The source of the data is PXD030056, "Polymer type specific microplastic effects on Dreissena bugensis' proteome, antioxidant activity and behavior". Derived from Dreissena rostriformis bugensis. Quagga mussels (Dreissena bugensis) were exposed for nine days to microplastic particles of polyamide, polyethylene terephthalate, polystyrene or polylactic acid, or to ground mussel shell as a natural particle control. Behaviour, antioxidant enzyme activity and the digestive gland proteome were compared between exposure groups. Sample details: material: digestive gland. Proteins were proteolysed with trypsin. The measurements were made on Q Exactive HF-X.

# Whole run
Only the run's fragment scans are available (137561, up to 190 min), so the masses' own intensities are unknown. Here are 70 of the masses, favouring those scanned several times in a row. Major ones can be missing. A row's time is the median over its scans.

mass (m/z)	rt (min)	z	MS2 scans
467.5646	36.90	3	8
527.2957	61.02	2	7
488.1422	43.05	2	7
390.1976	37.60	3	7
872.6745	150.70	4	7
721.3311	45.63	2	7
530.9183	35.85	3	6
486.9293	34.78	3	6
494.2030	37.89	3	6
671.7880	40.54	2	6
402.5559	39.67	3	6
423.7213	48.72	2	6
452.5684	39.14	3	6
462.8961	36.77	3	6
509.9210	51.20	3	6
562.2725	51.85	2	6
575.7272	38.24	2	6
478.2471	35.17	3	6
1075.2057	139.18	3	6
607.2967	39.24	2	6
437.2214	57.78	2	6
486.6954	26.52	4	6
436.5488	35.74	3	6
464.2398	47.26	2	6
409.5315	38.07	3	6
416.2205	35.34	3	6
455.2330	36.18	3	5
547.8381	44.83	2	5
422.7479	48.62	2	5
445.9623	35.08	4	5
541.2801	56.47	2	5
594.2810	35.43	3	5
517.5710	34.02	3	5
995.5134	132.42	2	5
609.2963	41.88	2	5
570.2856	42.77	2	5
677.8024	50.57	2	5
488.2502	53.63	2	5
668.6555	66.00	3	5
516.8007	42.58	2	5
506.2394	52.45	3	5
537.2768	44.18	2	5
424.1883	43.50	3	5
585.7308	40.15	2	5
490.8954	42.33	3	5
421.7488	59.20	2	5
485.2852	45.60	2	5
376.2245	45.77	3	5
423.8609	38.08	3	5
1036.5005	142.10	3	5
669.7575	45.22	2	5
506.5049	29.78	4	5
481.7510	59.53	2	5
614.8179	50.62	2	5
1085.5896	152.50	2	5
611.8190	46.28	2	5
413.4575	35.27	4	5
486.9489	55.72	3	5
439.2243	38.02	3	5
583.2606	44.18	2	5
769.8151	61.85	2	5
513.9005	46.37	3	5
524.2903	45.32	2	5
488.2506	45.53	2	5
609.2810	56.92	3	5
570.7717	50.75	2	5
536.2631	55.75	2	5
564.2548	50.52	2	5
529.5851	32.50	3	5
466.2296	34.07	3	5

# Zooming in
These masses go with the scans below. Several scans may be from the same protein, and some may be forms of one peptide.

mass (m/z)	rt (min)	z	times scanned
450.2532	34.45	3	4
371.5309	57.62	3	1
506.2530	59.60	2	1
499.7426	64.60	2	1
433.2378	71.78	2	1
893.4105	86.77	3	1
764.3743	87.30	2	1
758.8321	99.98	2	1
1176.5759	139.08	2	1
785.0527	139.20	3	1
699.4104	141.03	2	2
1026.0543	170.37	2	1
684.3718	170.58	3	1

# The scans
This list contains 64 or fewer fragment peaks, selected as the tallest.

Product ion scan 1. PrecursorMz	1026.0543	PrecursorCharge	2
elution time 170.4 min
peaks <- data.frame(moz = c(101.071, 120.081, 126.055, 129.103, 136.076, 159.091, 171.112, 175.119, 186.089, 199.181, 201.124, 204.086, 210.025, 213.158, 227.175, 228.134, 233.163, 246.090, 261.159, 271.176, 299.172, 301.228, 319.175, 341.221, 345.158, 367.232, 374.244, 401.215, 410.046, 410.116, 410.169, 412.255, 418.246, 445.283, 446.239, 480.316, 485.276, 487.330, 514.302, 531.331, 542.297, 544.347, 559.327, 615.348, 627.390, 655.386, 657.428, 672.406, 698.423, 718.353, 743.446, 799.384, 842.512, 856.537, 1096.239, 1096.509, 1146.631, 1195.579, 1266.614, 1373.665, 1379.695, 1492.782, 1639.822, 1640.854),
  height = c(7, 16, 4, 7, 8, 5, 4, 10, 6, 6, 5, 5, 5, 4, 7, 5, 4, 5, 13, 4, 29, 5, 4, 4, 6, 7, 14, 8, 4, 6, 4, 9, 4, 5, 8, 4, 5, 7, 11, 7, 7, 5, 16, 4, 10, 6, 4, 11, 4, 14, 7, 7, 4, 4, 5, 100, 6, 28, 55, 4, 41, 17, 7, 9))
Potential peptides: {"IGQLFLIAVPAEFTTM(+15.99)AGR": 0.99}
Protein: Neutral ceramidase (DPMN_035704, A0A9D4RM88, Dreissena polymorpha)
Identified fragments: 101.071 (Imm-Q); 120.081 (Imm-F); 171.112 (b2); 175.119 (y1); 186.089 (internal-GQ); 199.181 (internal-LI-CO); 227.175 (internal-LI); 233.163 (internal-LF-CO); 261.159 (internal-LF); 271.176 (a3); 299.172 (b3); 374.244 (internal-LFL); 412.255 (b4); 445.283 (internal-FLIA); 446.239 (internal-GQLF); 487.330 (internal-LFLI); 531.331 (a5); 542.297 (b5-NH3); 559.327 (b5); 655.386 (b6-NH3); 672.406 (b6); 799.384 (y7); 856.537 (b8); 1096.509 (y10); 1195.579 (y11); 1266.614 (y12); 1379.695 (y13); 1492.782 (y14)

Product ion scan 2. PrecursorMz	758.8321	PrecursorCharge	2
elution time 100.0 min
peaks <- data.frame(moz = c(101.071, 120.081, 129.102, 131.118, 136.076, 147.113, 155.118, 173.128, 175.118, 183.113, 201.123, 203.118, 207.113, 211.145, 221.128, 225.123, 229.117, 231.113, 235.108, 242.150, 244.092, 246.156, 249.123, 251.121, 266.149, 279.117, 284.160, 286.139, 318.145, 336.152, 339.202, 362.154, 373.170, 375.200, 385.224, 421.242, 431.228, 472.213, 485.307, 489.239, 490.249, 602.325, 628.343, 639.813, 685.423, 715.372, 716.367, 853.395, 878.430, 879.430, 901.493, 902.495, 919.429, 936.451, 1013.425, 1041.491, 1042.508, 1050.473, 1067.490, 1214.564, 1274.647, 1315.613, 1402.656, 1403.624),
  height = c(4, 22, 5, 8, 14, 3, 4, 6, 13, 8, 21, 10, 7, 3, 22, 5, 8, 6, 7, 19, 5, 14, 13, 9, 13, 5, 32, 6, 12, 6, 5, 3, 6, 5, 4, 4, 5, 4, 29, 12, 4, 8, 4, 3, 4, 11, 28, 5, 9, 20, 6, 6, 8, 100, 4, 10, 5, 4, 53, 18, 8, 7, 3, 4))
Potential peptides: {"LDGAFC(+57.02)DFTVEDK": 0.90}
Protein: Nucleoside phosphorylase domain-containing protein (DPMN_077983, A0A9D3YPN7, Dreissena polymorpha)
Identified fragments: 120.081 (Imm-F); 129.102 (y1-H2O); 147.113 (y1); 201.123 (a2); 229.117 (b2); 286.139 (b3); 373.170 (y3-H2O); 490.249 (y4); 853.395 (y7); 1013.425 (y8)

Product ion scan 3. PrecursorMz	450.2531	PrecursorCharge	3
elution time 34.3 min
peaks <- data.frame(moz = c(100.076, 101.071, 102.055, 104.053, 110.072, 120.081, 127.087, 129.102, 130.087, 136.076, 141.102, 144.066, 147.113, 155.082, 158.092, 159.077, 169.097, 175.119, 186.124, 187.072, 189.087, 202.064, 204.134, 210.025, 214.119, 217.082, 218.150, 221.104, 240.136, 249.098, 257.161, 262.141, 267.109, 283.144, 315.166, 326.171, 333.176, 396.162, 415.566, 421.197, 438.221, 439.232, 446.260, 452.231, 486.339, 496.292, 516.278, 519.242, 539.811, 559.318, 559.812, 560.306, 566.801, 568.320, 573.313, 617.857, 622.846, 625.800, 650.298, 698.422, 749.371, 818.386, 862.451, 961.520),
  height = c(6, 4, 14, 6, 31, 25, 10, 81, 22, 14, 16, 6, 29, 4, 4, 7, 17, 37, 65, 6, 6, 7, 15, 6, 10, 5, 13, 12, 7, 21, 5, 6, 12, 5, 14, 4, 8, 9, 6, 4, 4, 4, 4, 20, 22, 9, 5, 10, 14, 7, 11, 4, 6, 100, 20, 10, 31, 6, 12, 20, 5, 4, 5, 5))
Potential peptides: not identified

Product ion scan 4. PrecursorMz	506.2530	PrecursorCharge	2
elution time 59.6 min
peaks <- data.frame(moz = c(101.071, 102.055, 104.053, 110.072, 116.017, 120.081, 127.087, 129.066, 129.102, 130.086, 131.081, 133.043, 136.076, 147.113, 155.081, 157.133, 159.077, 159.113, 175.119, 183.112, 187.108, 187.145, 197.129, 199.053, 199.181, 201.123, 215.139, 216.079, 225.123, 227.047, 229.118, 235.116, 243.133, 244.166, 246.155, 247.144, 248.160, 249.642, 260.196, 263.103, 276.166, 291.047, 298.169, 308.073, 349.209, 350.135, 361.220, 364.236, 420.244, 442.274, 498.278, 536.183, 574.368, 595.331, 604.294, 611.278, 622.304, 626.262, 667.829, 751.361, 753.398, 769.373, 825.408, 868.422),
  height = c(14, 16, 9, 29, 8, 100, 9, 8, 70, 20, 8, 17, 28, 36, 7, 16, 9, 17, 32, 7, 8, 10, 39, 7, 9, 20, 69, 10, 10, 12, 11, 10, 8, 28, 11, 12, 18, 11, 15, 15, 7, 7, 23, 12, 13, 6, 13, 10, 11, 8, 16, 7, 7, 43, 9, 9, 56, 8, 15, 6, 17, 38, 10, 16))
Potential peptides: {"ELFDSATTK": 0.99}
Protein: Neutral ceramidase (DPMN_035704, A0A9D4RM88, Dreissena polymorpha)
Identified fragments: 102.055 (a1); 120.081 (Imm-F); 129.102 (y1-H2O); 130.086 (y1-NH3); 147.113 (y1); 215.139 (a2); 225.123 (b2-H2O); 243.133 (b2); 248.160 (y2); 349.209 (y3); 350.135 (internal-FDS); 420.244 (y4); 604.294 (y6-H2O); 622.304 (y6); 751.361 (y7-H2O); 769.373 (y7)

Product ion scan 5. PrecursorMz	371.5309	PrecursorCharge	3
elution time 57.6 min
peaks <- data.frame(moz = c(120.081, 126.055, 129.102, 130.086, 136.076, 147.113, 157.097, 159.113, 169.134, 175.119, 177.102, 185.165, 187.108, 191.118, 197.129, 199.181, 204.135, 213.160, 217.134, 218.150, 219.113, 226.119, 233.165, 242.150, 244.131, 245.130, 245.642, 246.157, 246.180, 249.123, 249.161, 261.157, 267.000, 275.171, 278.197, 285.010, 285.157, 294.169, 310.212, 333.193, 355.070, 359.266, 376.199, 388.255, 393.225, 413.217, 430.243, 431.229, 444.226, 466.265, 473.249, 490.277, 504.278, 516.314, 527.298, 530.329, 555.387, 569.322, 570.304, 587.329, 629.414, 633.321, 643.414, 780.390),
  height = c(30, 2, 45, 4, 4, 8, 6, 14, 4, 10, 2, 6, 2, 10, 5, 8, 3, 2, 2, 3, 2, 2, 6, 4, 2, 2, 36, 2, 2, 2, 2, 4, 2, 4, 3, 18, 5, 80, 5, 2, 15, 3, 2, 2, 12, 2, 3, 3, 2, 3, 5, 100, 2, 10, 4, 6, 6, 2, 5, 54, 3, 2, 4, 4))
Potential peptides: {"AFIFEDKNK selected as M+1": 0.80}
Protein: Neutral ceramidase (DPMN_035704, A0A9D4RM88, Dreissena polymorpha), if the peptide is right
Identified fragments: 120.081 (Imm-F); 129.102 (y1-H2O); 130.086 (y1-NH3); 147.113 (y1); 191.118 (a2); 219.113 (b2); 244.131 (y2-NH3); 261.157 (y2); 504.278 (y4); 633.321 (y5); 780.390 (y6)

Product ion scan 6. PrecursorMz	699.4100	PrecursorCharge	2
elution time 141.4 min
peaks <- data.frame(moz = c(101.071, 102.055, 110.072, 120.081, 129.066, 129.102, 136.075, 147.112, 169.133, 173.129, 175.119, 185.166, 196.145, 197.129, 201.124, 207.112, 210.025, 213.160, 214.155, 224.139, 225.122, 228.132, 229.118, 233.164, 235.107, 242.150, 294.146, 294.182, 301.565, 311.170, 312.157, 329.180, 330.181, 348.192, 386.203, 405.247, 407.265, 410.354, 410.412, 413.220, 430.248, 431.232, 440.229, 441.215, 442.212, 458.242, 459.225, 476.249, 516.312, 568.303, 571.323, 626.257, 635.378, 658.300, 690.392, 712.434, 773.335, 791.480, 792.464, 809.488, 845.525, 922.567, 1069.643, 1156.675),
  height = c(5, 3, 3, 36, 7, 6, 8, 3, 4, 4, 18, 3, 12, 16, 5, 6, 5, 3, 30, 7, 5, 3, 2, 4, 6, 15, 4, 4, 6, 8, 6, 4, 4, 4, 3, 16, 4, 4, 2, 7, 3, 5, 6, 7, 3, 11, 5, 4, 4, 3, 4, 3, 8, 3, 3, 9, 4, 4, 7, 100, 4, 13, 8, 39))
Potential peptides: {"QISFLPPVILDR": 0.99}
Protein: Neutral ceramidase (DPMN_035704, A0A9D4RM88, Dreissena polymorpha)
Identified fragments: 101.071 (a1); 120.081 (Imm-F); 169.133 (internal-PV-CO); 173.129 (internal-IS-CO); 175.119 (y1); 185.166 (internal-VI-CO); 197.129 (internal-PV); 201.124 (internal-IS); 207.112 (internal-SF-CO); 213.160 (internal-VI); 214.155 (a2); 224.139 (b2-H2O); 225.122 (b2-NH3); 229.118 (internal-LD); 235.107 (internal-SF); 242.150 (b2); 294.182 (internal-PPV); 311.170 (b3-H2O); 312.157 (b3-NH3); 329.180 (b3); 330.181 (internal-ISF-H2O); 348.192 (internal-ISF); 386.203 (y3-NH3); 405.247 (y7^2+); 407.265 (internal-LPPV); 458.242 (b4-H2O); 459.225 (b4-NH3); 476.249 (b4); 516.312 (y4); 571.323 (b5-H2O); 635.378 (y11^2+); 712.434 (y6); 791.480 (y7-H2O); 792.464 (y7-NH3); 809.488 (y7); 922.567 (y8); 1069.643 (y9); 1156.675 (y10)

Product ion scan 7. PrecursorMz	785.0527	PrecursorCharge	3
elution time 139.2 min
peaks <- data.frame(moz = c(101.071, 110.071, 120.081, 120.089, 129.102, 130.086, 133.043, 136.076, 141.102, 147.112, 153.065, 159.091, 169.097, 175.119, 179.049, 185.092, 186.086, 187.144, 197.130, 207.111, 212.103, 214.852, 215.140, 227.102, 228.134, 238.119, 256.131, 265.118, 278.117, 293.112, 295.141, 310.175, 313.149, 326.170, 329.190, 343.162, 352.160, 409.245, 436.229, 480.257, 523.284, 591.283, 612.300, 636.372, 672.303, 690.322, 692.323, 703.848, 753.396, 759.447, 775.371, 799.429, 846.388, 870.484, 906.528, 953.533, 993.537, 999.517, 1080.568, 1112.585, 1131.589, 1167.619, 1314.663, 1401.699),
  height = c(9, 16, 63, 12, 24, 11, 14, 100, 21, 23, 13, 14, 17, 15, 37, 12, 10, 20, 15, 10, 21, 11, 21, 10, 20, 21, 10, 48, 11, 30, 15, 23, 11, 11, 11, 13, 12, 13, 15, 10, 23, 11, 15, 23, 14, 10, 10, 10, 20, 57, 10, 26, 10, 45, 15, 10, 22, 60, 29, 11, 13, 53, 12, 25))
Potential peptides: {"YEGGSTIYGPNTLEAYINVYK selected as M+1": 0.98}
Protein: Neutral ceramidase (DPMN_035704, A0A9D4RM88, Dreissena polymorpha)
Identified fragments: 129.102 (y1-H2O); 130.086 (y1-NH3); 136.076 (Imm-Y); 147.112 (y1); 265.118 (a2); 293.112 (b2); 295.141 (internal-PNT-H2O); 310.175 (y2); 313.149 (internal-PNT); 409.245 (y3); 523.284 (y4); 636.372 (y5); 690.322 (b7-H2O); 799.429 (y6); 870.484 (y7); 999.517 (y8); 1112.585 (y9)

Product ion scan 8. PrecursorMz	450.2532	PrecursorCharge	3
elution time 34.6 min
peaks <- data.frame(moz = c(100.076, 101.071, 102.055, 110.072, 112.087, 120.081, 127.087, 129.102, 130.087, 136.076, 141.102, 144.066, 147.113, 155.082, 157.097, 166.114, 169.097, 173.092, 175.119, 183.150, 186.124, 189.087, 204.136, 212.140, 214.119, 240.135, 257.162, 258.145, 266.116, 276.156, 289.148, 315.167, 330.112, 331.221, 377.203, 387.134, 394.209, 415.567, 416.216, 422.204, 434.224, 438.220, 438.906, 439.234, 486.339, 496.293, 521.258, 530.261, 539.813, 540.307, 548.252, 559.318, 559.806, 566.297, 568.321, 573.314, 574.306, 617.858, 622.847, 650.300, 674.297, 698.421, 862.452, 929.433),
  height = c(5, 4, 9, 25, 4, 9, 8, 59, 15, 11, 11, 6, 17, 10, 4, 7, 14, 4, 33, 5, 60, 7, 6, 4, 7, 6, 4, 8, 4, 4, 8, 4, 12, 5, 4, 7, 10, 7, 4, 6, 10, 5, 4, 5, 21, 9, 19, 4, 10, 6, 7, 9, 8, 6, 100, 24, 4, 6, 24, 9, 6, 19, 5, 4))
Potential peptides: {"NVGSHRPD(+14.02)VVVR": 0.80}
Protein: Uncharacterized protein (DPMN_123525, A0A9D4GTW9, Dreissena polymorpha), if the peptide is right
Identified fragments: 110.072 (Imm-H); 112.087 (Imm-R-NH3); 175.119 (y1); 186.124 (a2); 214.119 (b2); 257.162 (y2-NH3); 438.220 (internal-GSHR); 496.293 (y8^2+); 539.813 (y9^2+); 559.318 (y10-H2O^2+); 559.806 (y10-NH3^2+); 568.321 (y10^2+); 617.858 (y11^2+); 698.421 (y6)

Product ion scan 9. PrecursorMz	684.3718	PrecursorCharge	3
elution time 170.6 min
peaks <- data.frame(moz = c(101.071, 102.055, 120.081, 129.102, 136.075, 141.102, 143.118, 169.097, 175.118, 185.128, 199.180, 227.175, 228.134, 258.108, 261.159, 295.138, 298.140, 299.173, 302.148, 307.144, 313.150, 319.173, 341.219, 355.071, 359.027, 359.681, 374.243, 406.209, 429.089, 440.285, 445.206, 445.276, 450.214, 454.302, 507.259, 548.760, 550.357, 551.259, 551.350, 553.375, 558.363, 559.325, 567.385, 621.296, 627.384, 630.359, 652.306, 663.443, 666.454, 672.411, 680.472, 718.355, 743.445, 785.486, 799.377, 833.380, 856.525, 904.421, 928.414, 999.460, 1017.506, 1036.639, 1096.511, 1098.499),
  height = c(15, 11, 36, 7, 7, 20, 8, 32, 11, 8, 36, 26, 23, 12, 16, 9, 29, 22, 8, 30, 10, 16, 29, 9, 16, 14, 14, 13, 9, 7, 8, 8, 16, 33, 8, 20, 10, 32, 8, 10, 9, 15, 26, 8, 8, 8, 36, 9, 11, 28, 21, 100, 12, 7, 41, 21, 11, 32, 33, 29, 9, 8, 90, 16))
Same neutral mass as scan 1, in a different charge state and at about the same time. Recurring here: scan 1's b3, b5, b6, b8, y1, y7 and y10.
Potential peptides: {"IGQLFLIAVPAEFTTM(+15.99)AGR": 0.99}
Protein: Neutral ceramidase (DPMN_035704, A0A9D4RM88, Dreissena polymorpha)
Identified fragments: 101.071 (Imm-Q); 102.055 (Imm-E); 120.081 (Imm-F); 143.118 (a2); 175.118 (y1); 298.140 (internal-PAE); 299.173 (b3); 374.243 (internal-LFL); 445.206 (internal-PAEF); 450.214 (y4); 548.760 (y10^2+); 551.259 (y5); 559.325 (b5); 652.306 (y6); 672.411 (b6); 785.486 (b7); 799.377 (y7); 856.525 (b8); 928.414 (y8); 999.460 (y9); 1096.511 (y10)
Further peaks fit a co-eluting peptide: LIINLLVQELANPDTVC(+57.02)K/3 at m/z 685.05, with 227.175 (b2); 307.144 (y2); 406.209 (y3); 454.302 (b4); 507.259 (y4); 567.385 (b5); 680.472 (b6); 833.380 (y7); 904.421 (y8); 1017.506 (y9); 1036.639 (b9)

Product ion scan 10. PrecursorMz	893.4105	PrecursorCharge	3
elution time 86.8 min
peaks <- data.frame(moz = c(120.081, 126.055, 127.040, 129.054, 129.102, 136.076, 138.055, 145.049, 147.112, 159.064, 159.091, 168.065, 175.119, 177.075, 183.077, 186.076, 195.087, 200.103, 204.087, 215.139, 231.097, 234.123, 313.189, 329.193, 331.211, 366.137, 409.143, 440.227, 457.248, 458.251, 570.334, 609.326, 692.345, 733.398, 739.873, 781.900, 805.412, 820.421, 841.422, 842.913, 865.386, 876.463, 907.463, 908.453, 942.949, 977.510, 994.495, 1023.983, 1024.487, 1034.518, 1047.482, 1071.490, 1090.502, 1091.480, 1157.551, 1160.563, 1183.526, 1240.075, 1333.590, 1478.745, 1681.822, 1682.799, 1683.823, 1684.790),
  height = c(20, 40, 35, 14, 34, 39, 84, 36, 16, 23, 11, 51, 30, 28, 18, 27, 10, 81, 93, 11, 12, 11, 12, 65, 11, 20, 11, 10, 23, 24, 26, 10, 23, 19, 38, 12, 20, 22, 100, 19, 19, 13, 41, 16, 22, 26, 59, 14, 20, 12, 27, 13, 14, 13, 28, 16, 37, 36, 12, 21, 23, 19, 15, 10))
Potential peptides: {"AQIADETRGEFDSTYSSSYLQPGR": 0.99}
Protein: Uncharacterized protein (DPMN_123525, A0A9D4GTW9, Dreissena polymorpha)
Identified fragments: 120.081 (Imm-F); 136.076 (Imm-Y); 175.119 (y1); 183.077 (b2-NH3); 200.103 (b2); 313.189 (b3); 329.193 (y3); 440.227 (y4-NH3); 457.248 (y4); 570.334 (y5); 733.398 (y6); 820.421 (y7); 907.463 (y8); 994.495 (y9); 1071.490 (b10); 1090.502 (y19^2+); 1157.551 (y10); 1183.526 (y21^2+); 1240.075 (y22^2+); 1333.590 (b12)

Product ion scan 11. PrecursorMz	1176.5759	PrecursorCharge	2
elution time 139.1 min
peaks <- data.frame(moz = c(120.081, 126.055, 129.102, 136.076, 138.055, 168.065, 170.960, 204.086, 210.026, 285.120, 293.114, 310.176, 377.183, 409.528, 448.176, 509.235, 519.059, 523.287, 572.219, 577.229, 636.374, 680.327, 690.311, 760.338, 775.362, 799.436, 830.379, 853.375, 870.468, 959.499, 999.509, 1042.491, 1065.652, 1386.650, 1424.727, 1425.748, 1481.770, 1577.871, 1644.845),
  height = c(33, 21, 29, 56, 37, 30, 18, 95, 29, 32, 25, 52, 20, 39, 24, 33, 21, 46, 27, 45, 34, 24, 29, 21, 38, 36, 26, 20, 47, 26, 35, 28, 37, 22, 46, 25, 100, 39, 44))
Potential peptides: {"YEGGSTIYGPNTLEAYINVYK": 0.99}
Protein: Neutral ceramidase (DPMN_035704, A0A9D4RM88, Dreissena polymorpha)
Identified fragments: 129.102 (y1-H2O); 136.076 (Imm-Y); 293.114 (b2); 310.176 (y2); 377.183 (internal-NVY); 523.287 (y4); 577.229 (b6-H2O); 636.374 (y5); 690.311 (b7-H2O); 799.436 (y6); 853.375 (b8-H2O); 870.468 (y7); 999.509 (y8); 1424.727 (y12); 1481.770 (y13); 1644.845 (y14)

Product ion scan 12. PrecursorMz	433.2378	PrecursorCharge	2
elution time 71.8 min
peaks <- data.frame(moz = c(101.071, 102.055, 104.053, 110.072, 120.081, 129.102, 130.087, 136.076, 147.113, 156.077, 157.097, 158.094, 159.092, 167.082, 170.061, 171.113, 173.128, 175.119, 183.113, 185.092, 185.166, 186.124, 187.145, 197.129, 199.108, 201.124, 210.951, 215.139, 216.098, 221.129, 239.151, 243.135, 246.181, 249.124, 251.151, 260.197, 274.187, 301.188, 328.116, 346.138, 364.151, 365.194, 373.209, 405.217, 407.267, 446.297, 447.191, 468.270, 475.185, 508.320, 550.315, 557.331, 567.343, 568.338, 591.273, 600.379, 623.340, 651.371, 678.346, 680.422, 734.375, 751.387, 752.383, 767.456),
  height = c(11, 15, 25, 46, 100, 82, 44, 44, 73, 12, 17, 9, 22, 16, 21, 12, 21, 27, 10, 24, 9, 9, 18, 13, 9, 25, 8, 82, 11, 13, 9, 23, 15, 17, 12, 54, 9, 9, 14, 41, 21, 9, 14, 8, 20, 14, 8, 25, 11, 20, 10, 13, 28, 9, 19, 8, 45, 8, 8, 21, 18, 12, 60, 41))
Potential peptides: {"LEDTFLK": 0.98}
Protein: Neutral ceramidase (DPMN_035704, A0A9D4RM88, Dreissena polymorpha)
Identified fragments: 102.055 (Imm-E); 120.081 (Imm-F); 129.102 (y1-H2O); 130.087 (y1-NH3); 147.113 (y1); 215.139 (a2); 243.135 (b2); 260.197 (y2); 346.138 (internal-DTF-H2O); 364.151 (internal-DTF); 407.267 (y3); 508.320 (y4); 623.340 (y5); 734.375 (y6-H2O); 752.383 (y6)

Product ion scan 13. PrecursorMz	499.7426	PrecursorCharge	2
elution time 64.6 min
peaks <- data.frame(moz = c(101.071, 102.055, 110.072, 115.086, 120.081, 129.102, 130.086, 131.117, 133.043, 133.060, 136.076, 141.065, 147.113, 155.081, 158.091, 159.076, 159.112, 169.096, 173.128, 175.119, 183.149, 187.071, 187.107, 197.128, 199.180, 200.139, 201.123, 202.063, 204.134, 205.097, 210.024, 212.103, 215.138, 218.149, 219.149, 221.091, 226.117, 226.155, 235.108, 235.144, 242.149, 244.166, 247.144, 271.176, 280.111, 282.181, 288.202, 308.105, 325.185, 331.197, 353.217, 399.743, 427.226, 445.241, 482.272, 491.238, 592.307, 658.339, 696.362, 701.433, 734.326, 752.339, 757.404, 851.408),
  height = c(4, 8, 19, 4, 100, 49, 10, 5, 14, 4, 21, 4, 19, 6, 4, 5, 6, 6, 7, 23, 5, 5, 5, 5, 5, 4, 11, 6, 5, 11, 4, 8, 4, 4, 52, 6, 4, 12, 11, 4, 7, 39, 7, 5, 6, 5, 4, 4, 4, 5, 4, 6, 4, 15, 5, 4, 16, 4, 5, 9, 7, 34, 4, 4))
Potential peptides: {"FVC(+57.02)FGGSPK": 0.99}
Protein: Nucleoside phosphorylase domain-containing protein (DPMN_077983, A0A9D3YPN7, Dreissena polymorpha)
Identified fragments: 120.081 (Imm-F); 129.102 (y1-H2O); 130.086 (y1-NH3); 133.043 (Imm-C(cam)); 147.113 (y1); 205.097 (internal-FG); 219.149 (a2); 226.155 (y2-H2O); 244.166 (y2); 247.144 (b2); 280.111 (internal-C(+57.02)F-CO); 308.105 (internal-C(+57.02)F); 331.197 (y3); 427.226 (y5-H2O); 445.241 (y5); 592.307 (y6); 734.326 (y7-H2O); 752.339 (y7); 851.408 (y8)

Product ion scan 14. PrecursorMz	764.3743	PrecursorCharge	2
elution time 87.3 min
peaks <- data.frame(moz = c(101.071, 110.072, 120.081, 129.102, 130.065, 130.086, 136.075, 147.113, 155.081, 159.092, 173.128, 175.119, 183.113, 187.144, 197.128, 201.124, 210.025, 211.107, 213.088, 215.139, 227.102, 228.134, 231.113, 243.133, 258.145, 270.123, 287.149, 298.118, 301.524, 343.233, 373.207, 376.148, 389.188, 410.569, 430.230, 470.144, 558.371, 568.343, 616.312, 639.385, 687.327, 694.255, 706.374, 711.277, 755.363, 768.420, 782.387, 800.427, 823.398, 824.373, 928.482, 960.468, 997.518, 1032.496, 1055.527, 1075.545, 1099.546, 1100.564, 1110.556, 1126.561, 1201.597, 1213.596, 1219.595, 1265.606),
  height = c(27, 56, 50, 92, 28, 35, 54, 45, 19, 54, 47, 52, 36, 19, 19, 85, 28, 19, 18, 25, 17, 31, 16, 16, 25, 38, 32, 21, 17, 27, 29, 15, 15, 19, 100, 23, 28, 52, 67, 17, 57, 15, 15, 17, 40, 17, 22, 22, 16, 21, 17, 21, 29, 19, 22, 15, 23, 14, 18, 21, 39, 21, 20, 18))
Potential peptides: {"QWNGNQLAWGPEK": 0.99}
Protein: Uncharacterized protein (DPMN_123525, A0A9D4GTW9, Dreissena polymorpha)
Identified fragments: 101.071 (a1); 129.102 (y1-H2O); 130.086 (y1-NH3); 147.113 (y1); 159.092 (Imm-W); 258.145 (y2-H2O); 287.149 (a2); 298.118 (b2-NH3); 373.207 (y3); 430.230 (y4); 616.312 (y5); 711.277 (b6-NH3); 755.363 (precursor-H2O^2+); 800.427 (y7); 824.373 (b7-NH3); 928.482 (y8); 1099.546 (y10); 1213.596 (y11)

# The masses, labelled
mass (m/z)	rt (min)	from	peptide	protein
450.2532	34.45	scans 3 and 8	NVGSHRPD(+14.02)VVVR (uncertain)	Uncharacterized protein (A0A9D4GTW9), if the peptide is right
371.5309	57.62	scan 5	AFIFEDKNK selected as M+1 (uncertain)	Neutral ceramidase (A0A9D4RM88), if the peptide is right
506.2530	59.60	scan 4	ELFDSATTK	Neutral ceramidase (A0A9D4RM88)
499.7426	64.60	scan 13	FVC(+57.02)FGGSPK	Nucleoside phosphorylase domain-containing protein (A0A9D3YPN7)
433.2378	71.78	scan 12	LEDTFLK	Neutral ceramidase (A0A9D4RM88)
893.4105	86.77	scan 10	AQIADETRGEFDSTYSSSYLQPGR	Uncharacterized protein (A0A9D4GTW9)
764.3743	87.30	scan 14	QWNGNQLAWGPEK	Uncharacterized protein (A0A9D4GTW9)
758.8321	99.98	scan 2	LDGAFC(+57.02)DFTVEDK	Nucleoside phosphorylase domain-containing protein (A0A9D3YPN7)
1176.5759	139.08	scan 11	YEGGSTIYGPNTLEAYINVYK	Neutral ceramidase (A0A9D4RM88)
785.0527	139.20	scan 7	YEGGSTIYGPNTLEAYINVYK selected as M+1	Neutral ceramidase (A0A9D4RM88)
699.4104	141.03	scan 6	QISFLPPVILDR	Neutral ceramidase (A0A9D4RM88)
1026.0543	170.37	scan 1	IGQLFLIAVPAEFTTM(+15.99)AGR	Neutral ceramidase (A0A9D4RM88)
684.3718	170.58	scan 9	IGQLFLIAVPAEFTTM(+15.99)AGR	Neutral ceramidase (A0A9D4RM88)

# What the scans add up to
- Scans 1, 4, 6, 7, 9, 11 and 12: 5 peptides of Neutral ceramidase (DPMN_035704, A0A9D4RM88, Dreissena polymorpha). These scans cover residues 334-342, 448-466, 511-531, 556-567 and 606-612 of its 745 residues. Scan 5 may belong here too.
- Scans 2 and 13: 2 peptides of Nucleoside phosphorylase domain-containing protein (DPMN_077983, A0A9D3YPN7, Dreissena polymorpha). These scans cover residues 67-75 and 233-245 of its 323 residues.
- Scans 10 and 14: 2 peptides of Uncharacterized protein (DPMN_123525, A0A9D4GTW9, Dreissena polymorpha). These scans cover residues 78-90 and 124-147 of its 202 residues. Scan 8 may belong here too.